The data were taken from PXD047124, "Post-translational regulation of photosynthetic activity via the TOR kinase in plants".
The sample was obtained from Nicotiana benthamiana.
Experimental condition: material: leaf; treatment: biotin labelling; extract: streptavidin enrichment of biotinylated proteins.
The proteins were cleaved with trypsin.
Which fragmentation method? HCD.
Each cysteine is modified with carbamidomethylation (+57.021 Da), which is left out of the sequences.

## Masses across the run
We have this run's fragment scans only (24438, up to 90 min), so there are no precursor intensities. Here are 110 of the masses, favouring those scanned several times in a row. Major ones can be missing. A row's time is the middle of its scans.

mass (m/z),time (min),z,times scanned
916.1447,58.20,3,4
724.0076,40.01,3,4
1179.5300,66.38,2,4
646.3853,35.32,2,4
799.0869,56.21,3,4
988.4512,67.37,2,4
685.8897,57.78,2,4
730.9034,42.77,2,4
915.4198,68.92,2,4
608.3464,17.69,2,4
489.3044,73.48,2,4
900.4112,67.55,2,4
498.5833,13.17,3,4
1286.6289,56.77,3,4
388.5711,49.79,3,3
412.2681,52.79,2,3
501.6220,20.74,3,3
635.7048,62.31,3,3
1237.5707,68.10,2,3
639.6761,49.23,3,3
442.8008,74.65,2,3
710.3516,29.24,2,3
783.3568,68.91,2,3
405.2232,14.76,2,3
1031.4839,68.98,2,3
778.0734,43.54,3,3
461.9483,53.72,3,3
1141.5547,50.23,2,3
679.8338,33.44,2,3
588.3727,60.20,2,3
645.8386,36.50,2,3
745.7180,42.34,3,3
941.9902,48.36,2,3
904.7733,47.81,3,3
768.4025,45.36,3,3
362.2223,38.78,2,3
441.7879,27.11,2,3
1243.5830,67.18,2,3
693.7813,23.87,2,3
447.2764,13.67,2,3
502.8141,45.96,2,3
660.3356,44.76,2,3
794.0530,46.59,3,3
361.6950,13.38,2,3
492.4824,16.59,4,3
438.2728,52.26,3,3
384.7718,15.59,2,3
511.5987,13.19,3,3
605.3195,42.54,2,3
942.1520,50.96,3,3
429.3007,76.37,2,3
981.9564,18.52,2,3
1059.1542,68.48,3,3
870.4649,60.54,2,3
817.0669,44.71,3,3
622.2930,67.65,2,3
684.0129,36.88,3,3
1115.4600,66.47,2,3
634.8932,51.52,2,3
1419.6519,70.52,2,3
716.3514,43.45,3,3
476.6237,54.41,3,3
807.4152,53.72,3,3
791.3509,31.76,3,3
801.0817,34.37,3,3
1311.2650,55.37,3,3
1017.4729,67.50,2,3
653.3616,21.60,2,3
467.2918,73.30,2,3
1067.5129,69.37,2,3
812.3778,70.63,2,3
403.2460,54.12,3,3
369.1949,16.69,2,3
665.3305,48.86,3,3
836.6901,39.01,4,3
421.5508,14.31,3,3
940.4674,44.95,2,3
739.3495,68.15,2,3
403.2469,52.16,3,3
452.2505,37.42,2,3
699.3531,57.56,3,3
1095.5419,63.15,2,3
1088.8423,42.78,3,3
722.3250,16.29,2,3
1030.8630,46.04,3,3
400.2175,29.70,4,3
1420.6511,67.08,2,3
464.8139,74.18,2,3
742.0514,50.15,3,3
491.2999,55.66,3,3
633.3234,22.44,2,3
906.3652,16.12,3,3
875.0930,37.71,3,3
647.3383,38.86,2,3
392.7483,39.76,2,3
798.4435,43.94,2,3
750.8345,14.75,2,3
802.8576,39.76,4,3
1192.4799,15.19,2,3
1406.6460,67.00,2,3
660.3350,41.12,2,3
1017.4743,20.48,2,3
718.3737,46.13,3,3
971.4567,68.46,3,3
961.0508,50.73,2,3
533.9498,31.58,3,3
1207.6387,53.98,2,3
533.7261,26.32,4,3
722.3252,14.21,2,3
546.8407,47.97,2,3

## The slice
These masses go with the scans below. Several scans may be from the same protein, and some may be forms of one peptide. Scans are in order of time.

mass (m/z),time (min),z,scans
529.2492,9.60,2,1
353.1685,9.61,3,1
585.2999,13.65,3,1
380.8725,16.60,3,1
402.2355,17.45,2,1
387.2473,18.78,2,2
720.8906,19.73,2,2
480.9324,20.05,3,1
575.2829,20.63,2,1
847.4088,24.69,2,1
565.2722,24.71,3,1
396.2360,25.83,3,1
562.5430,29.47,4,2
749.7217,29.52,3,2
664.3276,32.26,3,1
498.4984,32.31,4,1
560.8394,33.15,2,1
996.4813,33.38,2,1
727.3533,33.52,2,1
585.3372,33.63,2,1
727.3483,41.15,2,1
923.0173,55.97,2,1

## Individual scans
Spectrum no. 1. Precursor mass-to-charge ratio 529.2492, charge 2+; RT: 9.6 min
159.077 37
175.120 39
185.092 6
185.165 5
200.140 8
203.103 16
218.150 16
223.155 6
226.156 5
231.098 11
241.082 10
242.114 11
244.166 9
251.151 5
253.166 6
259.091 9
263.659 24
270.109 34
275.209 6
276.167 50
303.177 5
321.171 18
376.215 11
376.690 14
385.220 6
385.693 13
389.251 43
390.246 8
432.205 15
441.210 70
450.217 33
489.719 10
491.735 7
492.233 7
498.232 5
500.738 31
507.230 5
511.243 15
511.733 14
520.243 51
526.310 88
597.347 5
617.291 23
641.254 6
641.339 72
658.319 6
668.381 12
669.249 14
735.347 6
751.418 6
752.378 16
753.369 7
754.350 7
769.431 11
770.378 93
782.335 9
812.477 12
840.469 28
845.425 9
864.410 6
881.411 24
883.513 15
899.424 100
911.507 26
Peak labels: 899.424: y7, 770.378: y6, 526.310: y4, 641.339: y5, 441.210: y7-H2O++, 520.243: precursor-H2O++, 276.167: y2, 389.251: y3, 175.120: y1, 159.077: b2, 270.109: b3-H2O, 450.217: y7++, 500.738: y8++, 263.659: y4++, 881.411: y7-H2O, 321.171: y5++, 203.103: int(TE-CO), 669.249: b6, 376.690: y6-H2O++, 385.693: y6++, 231.098: int(TE), 241.082: int(EE-H2O), 782.335: b7, 259.091: int(EE), 492.233: y8-H2O++ isotope, 491.735: y8-H2O++, 223.155: int(HL-CO), 641.254: a6, 251.151: int(HL)
Plausible peptides: {"GTEEDHLTR": 0.99}
From: a variant or close relative of Annexin (X511, O24131, Nicotiana tabacum)
Apparently also in the isolation window: LRGQAAATAAK (2+), giving 218.150: y2, 597.347: b6, 668.381: b7, 769.431: b8, 840.469: b9, 911.507: b10

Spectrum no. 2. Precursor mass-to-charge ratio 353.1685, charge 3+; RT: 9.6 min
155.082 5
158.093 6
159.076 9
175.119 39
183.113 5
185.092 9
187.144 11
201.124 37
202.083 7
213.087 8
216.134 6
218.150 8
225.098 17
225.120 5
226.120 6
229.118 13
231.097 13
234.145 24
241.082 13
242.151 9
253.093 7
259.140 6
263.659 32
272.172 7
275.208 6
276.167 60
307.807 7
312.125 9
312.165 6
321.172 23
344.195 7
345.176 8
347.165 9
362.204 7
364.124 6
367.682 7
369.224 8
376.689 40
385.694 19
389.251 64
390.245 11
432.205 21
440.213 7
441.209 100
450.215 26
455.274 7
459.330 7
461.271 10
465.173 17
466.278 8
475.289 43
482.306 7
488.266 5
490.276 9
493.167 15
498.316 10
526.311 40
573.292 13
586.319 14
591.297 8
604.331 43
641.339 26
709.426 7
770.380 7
Same neutral mass as scan 1, at another charge and at about the same time. Shared peaks include that scan's y3, y4, y4++, y5, y5++, y6, y6++ and y7++.
Peak labels: 441.209: y7-H2O++, 389.251: y3, 276.167: y2, 376.689: y6-H2O++, 526.311: y4, 175.119: y1, 263.659: y4++, 450.215: y7++, 641.339: y5, 321.172: y5++, 385.694: y6++, 225.098: int(DH-CO), 231.097: int(TE), 347.165: precursor-H2O+++, 159.076: b2, 213.087: int(TE-H2O), 770.380: y6, 253.093: int(DH), 312.165: y5-H2O++, 158.093: y1-NH3, 259.140: y2-NH3
Plausible peptides: {"GTEEDHLTR": 0.99}
From: a variant or close relative of Annexin (X511, O24131, Nicotiana tabacum)

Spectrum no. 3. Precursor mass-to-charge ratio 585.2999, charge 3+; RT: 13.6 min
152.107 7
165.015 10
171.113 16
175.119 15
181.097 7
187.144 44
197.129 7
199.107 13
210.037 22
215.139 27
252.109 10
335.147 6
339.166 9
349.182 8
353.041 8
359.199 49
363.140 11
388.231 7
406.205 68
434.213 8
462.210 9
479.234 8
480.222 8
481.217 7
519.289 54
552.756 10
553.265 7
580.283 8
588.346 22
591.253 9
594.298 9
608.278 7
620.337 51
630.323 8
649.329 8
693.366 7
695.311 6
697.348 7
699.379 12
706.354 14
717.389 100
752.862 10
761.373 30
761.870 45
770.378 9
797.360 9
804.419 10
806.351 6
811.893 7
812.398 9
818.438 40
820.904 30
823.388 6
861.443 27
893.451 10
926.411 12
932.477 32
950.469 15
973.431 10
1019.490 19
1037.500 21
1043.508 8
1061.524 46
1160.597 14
Peak labels: 717.389: y7, 406.205: y4, 519.289: y5, 620.337: y6, 359.199: y7++, 1061.524: y11, 761.870: y16-NH3++, 187.144: a2, 932.477: y10, 761.373: y16-H2O++, 820.904: y17++, 861.443: y9, 215.139: b2, 1037.500: b11, 1019.490: b11-H2O, 171.113: int(LG), 950.469: b10, 175.119: y1, 1160.597: y12, 706.354: y15++, 199.107: int(PT), 699.379: y7-H2O, 252.109: int(GGH), 804.419: y8, 893.451: b9, 770.378: y16++, 812.398: y17-NH3++, 594.298: b6, 349.182: y3, 649.329: y13++, 1043.508: y11-H2O, 693.366: b7, 811.893: y17-H2O++, 697.348: y15-H2O++, 181.097: int(PT-H2O), 197.129: b2-H2O
Plausible peptides: {"LTQGGHVEAGSPTLGSSR": 0.99}
From: Golgi SNAP receptor complex member 1 (LOC104239996, A0A1U7Y2S5, Nicotiana sylvestris)

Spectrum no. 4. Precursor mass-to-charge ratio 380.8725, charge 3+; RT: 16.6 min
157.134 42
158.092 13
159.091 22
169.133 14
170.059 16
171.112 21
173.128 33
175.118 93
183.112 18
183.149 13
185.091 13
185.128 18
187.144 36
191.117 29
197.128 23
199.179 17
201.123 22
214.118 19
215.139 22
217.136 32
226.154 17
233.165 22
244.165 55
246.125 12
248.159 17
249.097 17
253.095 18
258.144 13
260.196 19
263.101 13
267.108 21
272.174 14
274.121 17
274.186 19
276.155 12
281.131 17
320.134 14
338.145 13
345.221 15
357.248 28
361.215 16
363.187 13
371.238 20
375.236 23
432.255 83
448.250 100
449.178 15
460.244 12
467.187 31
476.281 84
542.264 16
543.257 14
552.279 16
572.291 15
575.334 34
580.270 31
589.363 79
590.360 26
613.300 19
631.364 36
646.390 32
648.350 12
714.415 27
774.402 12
Peak labels: 448.250: y4, 175.118: y1, 467.187: b4, 580.270: b5, 267.108: b2, 274.186: y2, 249.097: b2-H2O, 361.215: y3, 552.279: a5, 449.178: b4-H2O, 320.134: b3-H2O, 338.145: b3, 158.092: y1-NH3
Plausible peptides: {"EHAELLSSVR": 0.99}
From: Golgi SNAP receptor complex member 1 (LOC104239996, A0A1U7Y2S5, Nicotiana sylvestris)

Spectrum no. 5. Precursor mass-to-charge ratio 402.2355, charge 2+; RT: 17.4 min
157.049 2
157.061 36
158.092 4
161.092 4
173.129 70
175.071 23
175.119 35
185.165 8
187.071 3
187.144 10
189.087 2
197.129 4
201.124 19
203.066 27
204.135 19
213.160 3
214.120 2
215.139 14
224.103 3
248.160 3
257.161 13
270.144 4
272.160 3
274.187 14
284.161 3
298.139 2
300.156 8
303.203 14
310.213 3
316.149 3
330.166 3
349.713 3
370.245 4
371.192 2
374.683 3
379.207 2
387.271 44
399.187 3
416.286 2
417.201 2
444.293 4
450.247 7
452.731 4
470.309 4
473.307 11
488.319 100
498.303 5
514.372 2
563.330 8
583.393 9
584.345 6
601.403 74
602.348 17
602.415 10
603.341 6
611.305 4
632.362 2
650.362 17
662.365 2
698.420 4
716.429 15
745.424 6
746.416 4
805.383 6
Peak labels: 488.319: y4, 601.403: y5, 387.271: y3, 175.119: y1, 203.066: b2, 175.071: a2, 716.429: y6, 274.187: y2, 215.139: int(LT), 257.161: y2-NH3, 187.144: int(LT-CO), 583.393: y5-H2O, 185.165: int(LV-CO), 370.245: y3-NH3, 158.092: y1-NH3, 197.129: int(LT-H2O), 698.420: y6-H2O, 470.309: y4-H2O, 399.187: b4-H2O, 349.713: y6-H2O++, 316.149: b3, 330.166: int(DLT), 213.160: int(LV), 417.201: b4, 298.139: b3-H2O
Plausible peptides: {"SDLTLVR": 0.99}
From: Vacuolar cation/proton exchanger (LOC104214278, A0A1U7V760, Nicotiana sylvestris)

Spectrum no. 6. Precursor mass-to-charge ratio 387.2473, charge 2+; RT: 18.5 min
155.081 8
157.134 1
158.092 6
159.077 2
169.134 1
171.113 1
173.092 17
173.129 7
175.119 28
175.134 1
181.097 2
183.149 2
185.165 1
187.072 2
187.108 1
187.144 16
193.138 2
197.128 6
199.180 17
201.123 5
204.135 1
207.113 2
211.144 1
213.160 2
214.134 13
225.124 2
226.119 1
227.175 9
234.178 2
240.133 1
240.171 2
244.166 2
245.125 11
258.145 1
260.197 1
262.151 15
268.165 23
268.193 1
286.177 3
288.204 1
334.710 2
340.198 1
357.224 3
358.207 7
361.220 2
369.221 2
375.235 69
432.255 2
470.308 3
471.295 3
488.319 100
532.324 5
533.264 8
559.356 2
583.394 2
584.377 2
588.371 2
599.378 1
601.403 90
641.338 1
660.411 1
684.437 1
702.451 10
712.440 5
Peak labels: 488.319: y4, 601.403: y5, 375.235: y3, 175.119: y1, 268.165: b3-H2O, 173.092: b2, 199.180: int(LL-CO), 262.151: y2, 245.125: y2-NH3, 702.451: y6, 227.175: int(LL), 155.081: b2-H2O, 173.129: int(LS-CO), 358.207: y3-NH3, 158.092: y1-NH3, 201.123: int(LS), 286.177: b3, 471.295: y4-NH3, 470.308: y4-H2O, 357.224: y3-H2O, 583.394: y5-H2O, 584.377: y5-NH3, 599.378: b6, 684.437: y6-H2O
Plausible peptides: {"ATLLLSR": 0.99}
From: Vacuolar cation/proton exchanger (LOC104214278, A0A1U7V760, Nicotiana sylvestris)

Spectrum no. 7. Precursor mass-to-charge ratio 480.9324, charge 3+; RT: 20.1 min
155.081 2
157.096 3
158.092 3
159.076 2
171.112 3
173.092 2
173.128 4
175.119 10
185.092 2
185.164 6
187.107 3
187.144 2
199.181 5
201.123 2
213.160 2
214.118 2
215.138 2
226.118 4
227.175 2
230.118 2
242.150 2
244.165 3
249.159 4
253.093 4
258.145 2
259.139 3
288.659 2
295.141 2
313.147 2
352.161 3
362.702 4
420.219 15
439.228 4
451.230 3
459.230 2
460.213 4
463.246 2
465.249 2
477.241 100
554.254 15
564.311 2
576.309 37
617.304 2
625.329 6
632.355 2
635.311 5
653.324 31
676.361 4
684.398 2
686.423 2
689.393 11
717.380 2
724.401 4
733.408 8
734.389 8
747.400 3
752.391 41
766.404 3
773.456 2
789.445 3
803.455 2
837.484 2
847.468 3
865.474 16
Peak labels: 477.241: y5, 752.391: b7, 576.309: y6, 653.324: b6, 865.474: b8, 554.254: b5, 420.219: y4, 689.393: y7, 175.119: y1, 734.389: b7-H2O, 185.164: int(VL-CO), 625.329: a6, 635.311: b6-H2O, 439.228: b4, 724.401: a7, 460.213: y5-NH3, 253.093: int(HD), 259.139: y2-NH3, 847.468: b8-H2O, 451.230: int(HDVV), 158.092: y1-NH3, 157.096: int(VG), 352.161: int(HDV), 230.118: y5-H2O++, 187.144: int(TI-CO), 213.160: int(VL), 837.484: a8, 459.230: y5-H2O, 215.138: int(TI), 288.659: y6++, 214.118: int(VGG)
Plausible peptides: {"STIHDVVLVGGSTR": 0.99}
From: HSP70 (HSP70, A0A1W5XFS7, Nicotiana benthamiana)

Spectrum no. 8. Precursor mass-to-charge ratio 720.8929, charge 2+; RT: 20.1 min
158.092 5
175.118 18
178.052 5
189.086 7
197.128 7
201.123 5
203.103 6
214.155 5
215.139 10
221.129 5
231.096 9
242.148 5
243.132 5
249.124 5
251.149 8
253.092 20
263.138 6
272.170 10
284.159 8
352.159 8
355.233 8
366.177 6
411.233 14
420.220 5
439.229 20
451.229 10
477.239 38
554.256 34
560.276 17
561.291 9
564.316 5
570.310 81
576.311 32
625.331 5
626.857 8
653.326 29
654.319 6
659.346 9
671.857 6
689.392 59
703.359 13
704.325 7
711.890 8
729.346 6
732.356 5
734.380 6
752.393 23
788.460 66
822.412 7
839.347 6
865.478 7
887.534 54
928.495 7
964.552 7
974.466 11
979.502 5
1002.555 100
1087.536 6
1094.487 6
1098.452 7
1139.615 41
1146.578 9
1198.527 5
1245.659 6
The same neutral mass as scan 7, at another charge and at about the same time. The peaks in common include scan 7's b6, b7, b8, y1, y4, y5, y6 and y7.
Peak labels: 1002.555: y10, 570.310: y11++, 788.460: y8, 689.392: y7, 887.534: y9, 1139.615: y11, 477.239: y5, 554.256: b5, 576.311: y6, 653.326: b6, 752.393: b7, 253.092: int(HD), 439.229: b4, 175.118: y1, 411.233: a4, 451.229: int(HDVV), 215.139: int(TI), 626.857: y12++, 284.159: b3-H2O, 251.149: int(IH), 711.890: precursor-H2O++, 352.159: int(HDV), 189.086: b2, 865.478: b8, 197.128: int(TI-H2O), 964.552: b9, 366.177: int(IHD), 734.380: b7-H2O, 420.220: y4, 625.331: a6, 158.092: y1-NH3
Plausible peptides: {"STIHDVVLVGGSTR": 0.99}
From: HSP70 (HSP70, A0A1W5XFS7, Nicotiana benthamiana)

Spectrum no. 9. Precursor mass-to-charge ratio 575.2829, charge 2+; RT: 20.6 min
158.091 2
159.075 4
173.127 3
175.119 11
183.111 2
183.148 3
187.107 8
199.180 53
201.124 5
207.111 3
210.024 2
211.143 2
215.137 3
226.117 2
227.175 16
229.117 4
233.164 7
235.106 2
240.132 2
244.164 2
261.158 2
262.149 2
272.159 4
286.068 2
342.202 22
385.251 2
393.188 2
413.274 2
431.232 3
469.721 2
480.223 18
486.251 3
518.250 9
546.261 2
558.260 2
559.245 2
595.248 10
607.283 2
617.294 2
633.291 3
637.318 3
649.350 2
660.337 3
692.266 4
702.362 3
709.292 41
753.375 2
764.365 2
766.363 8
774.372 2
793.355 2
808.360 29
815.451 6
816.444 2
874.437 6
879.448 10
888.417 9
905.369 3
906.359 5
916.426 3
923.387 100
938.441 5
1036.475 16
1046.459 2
Peak labels: 923.387: y8, 199.180: a2, 709.292: y6, 808.360: y7, 342.202: b3, 480.223: y4, 227.175: b2, 1036.475: y9, 175.119: y1, 595.248: y5, 888.417: b8, 201.124: int(LD-CO), 906.359: y8-NH3, 692.266: y6-NH3, 229.117: int(LD), 905.369: y8-H2O, 393.188: y3, 262.149: y2, 158.091: y1-NH3
Plausible peptides: {"LLDVNDSMSR": 0.99}
From: a variant or close relative of Golgi SNAP receptor complex member 1 (LOC104239996, A0A1U7Y2S5, Nicotiana sylvestris)

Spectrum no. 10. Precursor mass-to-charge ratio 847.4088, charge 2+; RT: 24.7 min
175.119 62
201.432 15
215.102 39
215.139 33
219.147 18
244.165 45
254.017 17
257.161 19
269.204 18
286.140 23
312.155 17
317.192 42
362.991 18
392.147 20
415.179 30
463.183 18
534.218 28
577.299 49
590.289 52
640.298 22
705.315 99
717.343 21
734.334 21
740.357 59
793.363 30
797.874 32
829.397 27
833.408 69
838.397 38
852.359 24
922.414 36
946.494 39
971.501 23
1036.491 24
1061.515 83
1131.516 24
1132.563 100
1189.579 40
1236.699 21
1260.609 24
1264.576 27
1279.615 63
Peak labels: 1132.563: y11, 705.315: y7, 1061.515: y10, 833.408: y8, 1279.615: y12, 175.119: y1, 740.357: y14++, 590.289: y6, 317.192: y3, 215.102: b2, 946.494: y9, 838.397: precursor-H2O++, 797.874: y15++, 415.179: b4, 286.140: b3, 463.183: int(DAEF)
Plausible peptides: {"VDAEFADLKDASDAAR": 0.99}
From: Sugar transport protein 14-like (LOC104243259, A0A1U7XXM9, Nicotiana sylvestris)

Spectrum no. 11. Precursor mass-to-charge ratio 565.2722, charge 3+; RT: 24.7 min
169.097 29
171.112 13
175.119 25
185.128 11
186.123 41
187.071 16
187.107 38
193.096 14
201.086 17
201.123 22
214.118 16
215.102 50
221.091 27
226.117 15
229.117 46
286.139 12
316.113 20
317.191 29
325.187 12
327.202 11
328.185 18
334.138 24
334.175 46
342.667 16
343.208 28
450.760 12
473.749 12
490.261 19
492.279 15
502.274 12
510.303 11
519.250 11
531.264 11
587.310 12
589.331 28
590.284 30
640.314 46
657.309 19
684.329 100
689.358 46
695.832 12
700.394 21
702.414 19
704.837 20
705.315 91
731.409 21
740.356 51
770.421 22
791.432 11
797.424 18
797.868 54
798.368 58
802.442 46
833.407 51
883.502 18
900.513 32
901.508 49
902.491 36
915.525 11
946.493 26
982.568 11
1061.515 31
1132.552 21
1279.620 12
Same neutral mass as scan 10, at another charge and at about the same time. Recurring here: that scan's y7, y8, y9, y10, y11, y12, y14++ and y15++.
Peak labels: 705.315: y7, 798.368: y15++ isotope, 797.868: y15++, 740.356: y14++, 833.407: y8, 215.102: b2, 640.314: y12++, 187.107: a2, 1061.515: y10, 590.284: y6, 317.191: y3, 946.493: y9, 175.119: y1, 334.138: int(FAD), 1132.552: y11, 704.837: y13++, 316.113: int(DAE), 286.139: b3, 695.832: y13-H2O++, 473.749: y9++, 1279.620: y12, 519.250: y5, 531.264: y10++
Plausible peptides: {"VDAEFADLKDASDAAR": 0.99}
From: Sugar transport protein 14-like (LOC104243259, A0A1U7XXM9, Nicotiana sylvestris)

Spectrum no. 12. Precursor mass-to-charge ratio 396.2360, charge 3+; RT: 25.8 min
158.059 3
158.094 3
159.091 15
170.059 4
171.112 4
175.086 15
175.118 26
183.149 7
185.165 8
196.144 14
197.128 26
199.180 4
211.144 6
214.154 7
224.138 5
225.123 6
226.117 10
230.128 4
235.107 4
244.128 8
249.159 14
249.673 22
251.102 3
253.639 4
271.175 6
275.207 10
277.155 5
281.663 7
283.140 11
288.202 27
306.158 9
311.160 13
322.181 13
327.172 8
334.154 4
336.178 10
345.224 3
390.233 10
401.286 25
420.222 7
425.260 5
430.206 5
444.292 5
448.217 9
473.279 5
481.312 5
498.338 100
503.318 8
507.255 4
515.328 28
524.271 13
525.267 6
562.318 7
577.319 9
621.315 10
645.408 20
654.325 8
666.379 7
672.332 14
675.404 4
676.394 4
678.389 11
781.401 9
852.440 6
Peak labels: 498.338: y4, 288.202: y2, 175.118: y1, 401.286: y3, 249.673: y4++, 645.408: y5, 672.332: b6-NH3, 390.233: precursor-H2O+++, 336.178: b6-H2O++, 448.217: int(GDKF), 244.128: int(DK), 183.149: int(PI-CO), 214.154: a2, 525.267: b5-NH3, 271.175: a3, 211.144: int(PI), 225.123: b2-NH3, 481.312: y4-NH3, 473.279: y8++, 224.138: b2-H2O, 171.112: int(LG), 158.094: y1-NH3
Plausible peptides: {"QLGDKFPIIR": 0.99}
From: Golgi SNAP receptor complex member 1 (LOC104239996, A0A1U7Y2S5, Nicotiana sylvestris)

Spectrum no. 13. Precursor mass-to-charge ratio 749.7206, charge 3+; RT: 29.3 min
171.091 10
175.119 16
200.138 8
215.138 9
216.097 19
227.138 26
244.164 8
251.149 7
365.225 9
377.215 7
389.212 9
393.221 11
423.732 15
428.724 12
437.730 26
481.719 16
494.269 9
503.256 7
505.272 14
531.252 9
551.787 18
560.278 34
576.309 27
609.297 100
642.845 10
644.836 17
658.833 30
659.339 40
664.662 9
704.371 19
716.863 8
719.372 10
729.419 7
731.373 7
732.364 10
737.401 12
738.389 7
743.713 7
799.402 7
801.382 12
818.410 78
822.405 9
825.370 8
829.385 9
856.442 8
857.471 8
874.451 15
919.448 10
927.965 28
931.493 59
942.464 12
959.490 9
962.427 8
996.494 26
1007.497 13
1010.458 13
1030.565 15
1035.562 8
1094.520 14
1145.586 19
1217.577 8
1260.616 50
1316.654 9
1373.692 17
Peak labels: 609.297: b12++, 818.410: y7, 931.493: y8, 1260.616: y11, 659.339: b13++ isotope, 658.833: b13++, 927.965: y17++, 576.309: y5, 996.494: y18++, 437.730: b9++, 704.371: y6, 1145.586: y10, 551.787: b11++, 1373.692: y12, 175.119: y1, 1030.565: y9, 874.451: b9, 505.272: y4, 428.724: b9-H2O++, 801.382: y7-NH3, 737.401: b8, 393.221: b4, 719.372: b8-H2O, 919.448: y17-NH3++, 494.269: b10++, 1316.654: b13, 664.662: y18+++, 856.442: b9-H2O, 1217.577: b12, 799.402: y14++, 743.713: precursor-H2O+++, 251.149: int(IH), 377.215: y3
Plausible peptides: {"AAIHGSISHIDDVINQAQTTR": 0.99}
From: Golgi SNAP receptor complex member 1 (LOC104239996, A0A1U7Y2S5, Nicotiana sylvestris)

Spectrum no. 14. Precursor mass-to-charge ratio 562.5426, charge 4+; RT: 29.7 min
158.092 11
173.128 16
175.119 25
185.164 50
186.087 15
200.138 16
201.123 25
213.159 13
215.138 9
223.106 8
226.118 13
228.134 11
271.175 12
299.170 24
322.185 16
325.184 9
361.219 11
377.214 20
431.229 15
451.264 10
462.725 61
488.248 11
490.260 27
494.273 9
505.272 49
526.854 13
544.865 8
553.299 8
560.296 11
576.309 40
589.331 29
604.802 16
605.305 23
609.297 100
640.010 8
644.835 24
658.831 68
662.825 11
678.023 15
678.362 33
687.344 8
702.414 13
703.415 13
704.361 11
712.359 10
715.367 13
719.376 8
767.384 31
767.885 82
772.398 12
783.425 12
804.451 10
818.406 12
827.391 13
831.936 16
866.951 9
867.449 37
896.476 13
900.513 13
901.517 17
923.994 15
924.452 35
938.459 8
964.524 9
The same neutral mass as scan 13, at another charge and at about the same time. The peaks in common include scan 13's b12++, b13++, y1, y3, y4, y5, y6 and y7.
Peak labels: 609.297: b12++, 658.831: b13++, 505.272: y4, 576.309: y5, 175.119: y1, 377.214: y3, 322.185: int(AIH), 715.367: b14++, 818.406: y7, 772.398: b15++, 488.248: y4-NH3, 158.092: y1-NH3, 704.361: y6, 451.264: int(ISHI), 494.273: b10++, 687.344: y12++, 719.376: b8-H2O
Plausible peptides: {"AAIHGSISHIDDVINQAQTTR": 0.99}
From: Golgi SNAP receptor complex member 1 (LOC104239996, A0A1U7Y2S5, Nicotiana sylvestris)

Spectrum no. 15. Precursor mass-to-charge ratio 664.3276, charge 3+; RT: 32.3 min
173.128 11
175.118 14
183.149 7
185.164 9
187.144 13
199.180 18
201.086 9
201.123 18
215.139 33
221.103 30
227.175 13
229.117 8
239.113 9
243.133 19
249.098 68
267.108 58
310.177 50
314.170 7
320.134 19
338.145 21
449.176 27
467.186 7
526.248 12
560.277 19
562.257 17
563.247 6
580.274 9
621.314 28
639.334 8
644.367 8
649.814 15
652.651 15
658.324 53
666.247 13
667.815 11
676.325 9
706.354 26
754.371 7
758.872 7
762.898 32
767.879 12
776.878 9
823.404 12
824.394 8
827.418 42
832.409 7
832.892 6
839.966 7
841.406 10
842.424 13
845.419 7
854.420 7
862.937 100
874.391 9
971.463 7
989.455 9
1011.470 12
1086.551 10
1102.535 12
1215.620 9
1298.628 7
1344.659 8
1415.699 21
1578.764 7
Against scan 4, the neutral mass is about 850.37 Da heavier. The peaks in common include that scan's b2, b3, b4 and b5. Moved by the same mass: that scan's y4 to 1298.628 (y11 here).
Peak labels: 862.937: y15++, 249.098: b2-H2O, 267.108: b2, 658.324: precursor-H2O+++, 310.177: y2, 827.418: y14++, 215.139: int(EL-CO), 762.898: y13++, 621.314: y5-H2O, 449.176: b4-H2O, 706.354: y12++, 338.145: b3, 320.134: b3-H2O, 243.133: int(EL), 201.123: int(LS), 199.180: int(LL-CO), 562.257: b5-H2O, 649.814: y11++, 227.175: int(LL), 526.248: y4, 767.879: b14-H2O++, 173.128: int(LS-CO), 667.815: b12-H2O++, 841.406: b15++, 776.878: b14++, 239.113: a2, 201.086: int(AE), 580.274: b5, 229.117: int(DI), 639.334: y5, 832.409: b15-H2O++, 1298.628: y11, 854.420: y15-NH3++, 467.186: b4, 314.170: int(AEL), 754.371: y6, 832.892: b15-NH3++
Plausible peptides: {"EHAELLSSVRDDISEYK": 0.99}
From: Golgi SNAP receptor complex member 1 (LOC104239996, A0A1U7Y2S5, Nicotiana sylvestris)

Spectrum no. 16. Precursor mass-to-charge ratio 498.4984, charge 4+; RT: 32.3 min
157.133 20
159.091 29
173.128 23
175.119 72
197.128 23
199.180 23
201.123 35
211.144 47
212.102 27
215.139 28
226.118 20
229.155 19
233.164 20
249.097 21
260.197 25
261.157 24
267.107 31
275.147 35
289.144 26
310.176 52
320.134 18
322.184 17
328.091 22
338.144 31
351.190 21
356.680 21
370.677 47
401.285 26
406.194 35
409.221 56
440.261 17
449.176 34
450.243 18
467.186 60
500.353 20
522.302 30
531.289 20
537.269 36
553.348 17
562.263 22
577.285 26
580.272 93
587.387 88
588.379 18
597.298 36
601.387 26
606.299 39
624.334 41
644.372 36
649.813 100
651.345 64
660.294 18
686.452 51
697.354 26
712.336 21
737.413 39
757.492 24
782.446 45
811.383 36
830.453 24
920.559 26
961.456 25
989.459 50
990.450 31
The same neutral mass as scan 15, at another charge and at about the same time. Shared peaks include that scan's b2, b3, b4, b5, y2 and y11++.
Peak labels: 649.813: y11++, 580.272: b5, 467.186: b4, 310.176: y2, 606.299: y10++, 597.298: y10-H2O++, 449.176: b4-H2O, 267.107: b2, 338.144: b3, 697.354: y12-H2O++, 562.263: b5-H2O, 249.097: b2-H2O, 320.134: b3-H2O
Plausible peptides: {"EHAELLSSVRDDISEYK": 0.90}
From: Golgi SNAP receptor complex member 1 (LOC104239996, A0A1U7Y2S5, Nicotiana sylvestris)

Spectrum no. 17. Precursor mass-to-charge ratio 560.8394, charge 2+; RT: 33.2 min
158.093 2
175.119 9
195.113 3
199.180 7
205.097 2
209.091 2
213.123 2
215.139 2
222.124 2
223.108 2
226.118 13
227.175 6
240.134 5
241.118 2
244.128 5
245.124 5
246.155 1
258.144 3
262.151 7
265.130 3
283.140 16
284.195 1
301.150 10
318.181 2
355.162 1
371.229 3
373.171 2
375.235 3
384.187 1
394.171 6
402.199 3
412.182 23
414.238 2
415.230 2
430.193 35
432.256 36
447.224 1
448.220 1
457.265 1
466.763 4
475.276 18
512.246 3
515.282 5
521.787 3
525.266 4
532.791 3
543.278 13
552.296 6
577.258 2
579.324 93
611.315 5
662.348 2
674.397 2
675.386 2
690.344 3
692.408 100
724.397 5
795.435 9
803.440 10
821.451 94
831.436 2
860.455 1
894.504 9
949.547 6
Peak labels: 175.119: y1, 894.504: y8, 795.435: y7, 199.180: a2, 227.175: b2, 611.315: y5, 724.397: y6, 512.246: y4, 158.093: y1-NH3
Plausible peptides: {"LLVALVSSYR": 0.90}
From: a variant or close relative of Annexin (X511, O24131, Nicotiana tabacum)

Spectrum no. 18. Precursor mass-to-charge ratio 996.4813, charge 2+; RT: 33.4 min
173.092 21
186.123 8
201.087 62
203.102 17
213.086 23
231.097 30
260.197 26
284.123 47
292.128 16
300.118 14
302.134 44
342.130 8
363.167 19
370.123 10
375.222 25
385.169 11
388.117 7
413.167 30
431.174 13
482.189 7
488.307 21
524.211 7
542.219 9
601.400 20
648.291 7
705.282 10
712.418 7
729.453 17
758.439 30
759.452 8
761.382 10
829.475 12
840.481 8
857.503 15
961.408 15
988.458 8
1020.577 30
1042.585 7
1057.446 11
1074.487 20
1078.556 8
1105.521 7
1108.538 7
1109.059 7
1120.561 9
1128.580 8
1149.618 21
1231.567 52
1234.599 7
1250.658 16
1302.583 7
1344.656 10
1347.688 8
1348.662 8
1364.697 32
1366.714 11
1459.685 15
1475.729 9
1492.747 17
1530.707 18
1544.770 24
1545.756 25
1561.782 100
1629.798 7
Peak labels: 1231.567: y11, 363.167: b4, 1530.707: y14, 292.128: b3, 1459.685: y13, 1344.656: y12, 761.382: b8, 988.458: y9-NH3, 1629.798: y15, 648.291: b7
Plausible peptides: {"AGYAVADLPEDDEGLEISK": 0.85, "something unlisted": 0.15}
From: DEAD-box ATP-dependent RNA helicase 53-like (LOC104221626, A0A1U7W9U7, Nicotiana sylvestris)

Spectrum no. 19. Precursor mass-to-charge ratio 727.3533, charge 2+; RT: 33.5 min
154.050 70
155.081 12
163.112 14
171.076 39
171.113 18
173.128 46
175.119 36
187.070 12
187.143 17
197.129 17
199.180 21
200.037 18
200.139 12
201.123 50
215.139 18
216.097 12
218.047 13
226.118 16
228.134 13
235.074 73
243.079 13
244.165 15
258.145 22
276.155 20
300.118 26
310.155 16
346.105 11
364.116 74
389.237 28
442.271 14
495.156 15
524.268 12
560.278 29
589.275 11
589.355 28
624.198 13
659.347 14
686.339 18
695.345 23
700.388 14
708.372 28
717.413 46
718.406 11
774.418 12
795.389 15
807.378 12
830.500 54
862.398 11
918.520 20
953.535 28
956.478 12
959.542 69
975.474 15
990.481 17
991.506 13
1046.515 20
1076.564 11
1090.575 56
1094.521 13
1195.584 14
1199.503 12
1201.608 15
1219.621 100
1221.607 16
Peak labels: 1219.621: y10, 364.116: b3, 235.074: b2, 959.542: y8, 1090.575: y9, 830.500: y7, 201.123: int(SL), 717.413: y6, 173.128: int(SL-CO), 171.076: b2-CH4SO, 589.355: y5, 389.237: y3, 300.118: b3-CH4SO, 695.345: precursor-CH4SO++, 258.145: y2-H2O, 276.155: y2, 1201.608: y10-H2O, 495.156: b4, 700.388: y6-NH3, 624.198: b5, 216.097: int(QS), 346.105: b3-H2O
Plausible peptides: {"SM(+15.99)EMEIQSLLEK": 0.90}
From: Golgi SNAP receptor complex member 1 (LOC104239996, A0A1U7Y2S5, Nicotiana sylvestris)

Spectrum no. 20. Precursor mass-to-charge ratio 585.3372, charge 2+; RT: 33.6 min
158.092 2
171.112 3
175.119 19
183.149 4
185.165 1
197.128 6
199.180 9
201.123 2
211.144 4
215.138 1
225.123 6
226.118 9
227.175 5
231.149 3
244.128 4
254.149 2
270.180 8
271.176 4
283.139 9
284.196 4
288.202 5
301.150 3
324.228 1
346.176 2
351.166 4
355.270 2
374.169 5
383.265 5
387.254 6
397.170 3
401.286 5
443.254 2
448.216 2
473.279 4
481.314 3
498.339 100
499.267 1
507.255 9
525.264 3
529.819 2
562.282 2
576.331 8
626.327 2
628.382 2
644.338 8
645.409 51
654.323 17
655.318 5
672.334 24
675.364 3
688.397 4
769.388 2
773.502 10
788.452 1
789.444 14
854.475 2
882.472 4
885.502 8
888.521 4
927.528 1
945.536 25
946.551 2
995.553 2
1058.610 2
Relative to scan 12, the neutral mass is about 17.03 Da lighter. The peaks in common include scan 12's y1, y2, y3, y4, y5 and y8++.
Peak labels: 498.339: y4, 645.409: y5, 672.334: b6, 175.119: y1, 654.323: b6-H2O, 773.502: y6, 199.180: int(II-CO), 507.255: b5-H2O, 576.331: precursor-H2O++, 644.338: a6, 197.128: a2, 225.123: b2, 387.254: y6++, 227.175: int(II), 401.286: y3, 288.202: y2, 183.149: int(PI-CO), 473.279: y8++, 244.128: int(DK), 211.144: int(PI), 882.472: b8, 888.521: y7, 271.176: y2-NH3, 397.170: b4, 525.264: b5, 481.314: y4-NH3, 171.112: int(LG), 301.150: int(GDK), 448.216: int(GDKF), 254.149: a3, 769.388: b7, 628.382: y5-NH3, 854.475: a8, 158.092: y1-NH3, 995.553: b9, 529.819: y9++, 324.228: int(PII)
Plausible peptides: {"(-17.03)-QLGDKFPIIR": 0.99}
From: Golgi SNAP receptor complex member 1 (LOC104239996, A0A1U7Y2S5, Nicotiana sylvestris)

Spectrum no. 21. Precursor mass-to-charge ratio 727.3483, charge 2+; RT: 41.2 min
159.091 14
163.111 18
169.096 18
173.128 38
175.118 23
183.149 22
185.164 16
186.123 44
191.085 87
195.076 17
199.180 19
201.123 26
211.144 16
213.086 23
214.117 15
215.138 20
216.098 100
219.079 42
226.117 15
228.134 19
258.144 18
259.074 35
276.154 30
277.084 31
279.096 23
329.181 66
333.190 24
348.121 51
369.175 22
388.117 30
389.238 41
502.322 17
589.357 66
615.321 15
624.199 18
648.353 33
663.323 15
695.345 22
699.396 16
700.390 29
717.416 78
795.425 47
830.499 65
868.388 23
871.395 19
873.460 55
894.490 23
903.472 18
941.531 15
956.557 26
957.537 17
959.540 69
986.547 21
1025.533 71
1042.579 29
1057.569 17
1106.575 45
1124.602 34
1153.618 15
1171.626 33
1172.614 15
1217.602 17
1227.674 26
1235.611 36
Same precursor as scan 19, but 8 min later. A modification may sit on another residue here, which would move the fragments between the two sites. Recurring here: that scan's b5, y2, y3, y5, y6, y7 and y8.
Peak labels: 191.085: a2, 717.416: y6, 959.540: y8, 589.357: y5, 329.181: int(IQS), 830.499: y7, 348.121: b3, 1106.575: y9, 219.079: b2, 389.238: y3, 1235.611: y10, 276.154: y2, 1042.579: y9-CH4SO, 700.390: y6-NH3, 695.345: precursor-CH4SO++, 258.144: y2-H2O, 624.199: b5, 502.322: y4, 1217.602: y10-H2O, 699.396: y6-H2O, 941.531: y8-H2O
Plausible peptides: {"SMEM(+15.99)EIQSLLEK": 0.99}
From: Golgi SNAP receptor complex member 1 (LOC104239996, A0A1U7Y2S5, Nicotiana sylvestris)

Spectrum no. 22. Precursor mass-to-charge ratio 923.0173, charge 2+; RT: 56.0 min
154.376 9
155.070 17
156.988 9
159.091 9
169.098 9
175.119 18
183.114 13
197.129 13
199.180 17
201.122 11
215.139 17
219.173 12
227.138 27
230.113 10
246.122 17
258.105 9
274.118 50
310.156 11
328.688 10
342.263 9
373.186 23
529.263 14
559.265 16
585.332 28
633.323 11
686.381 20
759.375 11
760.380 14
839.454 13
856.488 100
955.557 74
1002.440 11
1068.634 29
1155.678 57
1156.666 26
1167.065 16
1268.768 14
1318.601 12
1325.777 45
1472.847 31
Peak labels: 856.488: y8, 955.557: y9, 1155.678: y11, 274.118: b2, 1325.777: y13, 1472.847: y14, 1068.634: y10, 585.332: y5, 373.186: b3, 686.381: y6, 175.119: y1, 215.139: int(LT), 246.122: a2, 559.265: b5-H2O, 197.129: int(LT-H2O), 183.114: int(LS-H2O), 839.454: y8-NH3, 201.122: int(LS), 759.375: b7-H2O, 159.091: W immonium
Plausible peptides: {"SWVFGLSLVGLTPLAER": 0.99}
From: Vacuolar cation/proton exchanger (LOC104214278, A0A1U7V760, Nicotiana sylvestris)

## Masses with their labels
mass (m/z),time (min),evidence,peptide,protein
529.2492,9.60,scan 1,GTEEDHLTR,a variant or close relative of X511
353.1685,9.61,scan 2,GTEEDHLTR,a variant or close relative of X511
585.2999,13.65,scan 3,LTQGGHVEAGSPTLGSSR,Golgi SNAP receptor complex member 1 (A0A1U7Y2S5)
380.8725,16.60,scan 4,EHAELLSSVR,Golgi SNAP receptor complex member 1 (A0A1U7Y2S5)
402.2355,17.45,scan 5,SDLTLVR,Vacuolar cation/proton exchanger (A0A1U7V760)
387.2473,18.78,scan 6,ATLLLSR,Vacuolar cation/proton exchanger (A0A1U7V760)
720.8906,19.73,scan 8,STIHDVVLVGGSTR,HSP70
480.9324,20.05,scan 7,STIHDVVLVGGSTR,HSP70
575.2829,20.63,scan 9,LLDVNDSMSR,a variant or close relative of Golgi SNAP receptor complex member 1 (A0A1U7Y2S5)
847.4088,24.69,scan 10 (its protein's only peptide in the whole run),VDAEFADLKDASDAAR,Sugar transport protein 14-like (A0A1U7XXM9) (rests on one peptide)
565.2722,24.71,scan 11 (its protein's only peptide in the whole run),VDAEFADLKDASDAAR,Sugar transport protein 14-like (A0A1U7XXM9) (rests on one peptide)
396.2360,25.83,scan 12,QLGDKFPIIR,Golgi SNAP receptor complex member 1 (A0A1U7Y2S5)
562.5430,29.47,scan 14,AAIHGSISHIDDVINQAQTTR,Golgi SNAP receptor complex member 1 (A0A1U7Y2S5)
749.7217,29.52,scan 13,AAIHGSISHIDDVINQAQTTR,Golgi SNAP receptor complex member 1 (A0A1U7Y2S5)
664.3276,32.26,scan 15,EHAELLSSVRDDISEYK,Golgi SNAP receptor complex member 1 (A0A1U7Y2S5)
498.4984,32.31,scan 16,EHAELLSSVRDDISEYK,Golgi SNAP receptor complex member 1 (A0A1U7Y2S5)
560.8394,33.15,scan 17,LLVALVSSYR,a variant or close relative of X511
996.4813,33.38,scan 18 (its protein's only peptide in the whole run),AGYAVADLPEDDEGLEISK,DEAD-box ATP-dependent RNA helicase 53-like (A0A1U7W9U7) (rests on one peptide)
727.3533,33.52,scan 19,SM(+15.99)EMEIQSLLEK,Golgi SNAP receptor complex member 1 (A0A1U7Y2S5)
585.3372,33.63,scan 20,(-17.03)-QLGDKFPIIR,Golgi SNAP receptor complex member 1 (A0A1U7Y2S5)
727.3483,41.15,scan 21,SMEM(+15.99)EIQSLLEK,Golgi SNAP receptor complex member 1 (A0A1U7Y2S5)
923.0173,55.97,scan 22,SWVFGLSLVGLTPLAER,Vacuolar cation/proton exchanger (A0A1U7V760)

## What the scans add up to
- Scans 1, 2 and 17: 2 peptides of Annexin (X511, O24131, Nicotiana tabacum) or of its close relatives.
- Scans 3, 4, 9, 12, 13, 14, 15, 16, 19, 20 and 21: 7 peptides of Golgi SNAP receptor complex member 1 (LOC104239996, A0A1U7Y2S5, Nicotiana sylvestris) or of its close relatives.
- Scans 5, 6 and 22: 3 peptides of Vacuolar cation/proton exchanger (LOC104214278, A0A1U7V760, Nicotiana sylvestris). These scans cover residues 48-54, 98-114 and 233-239 of its 456 residues.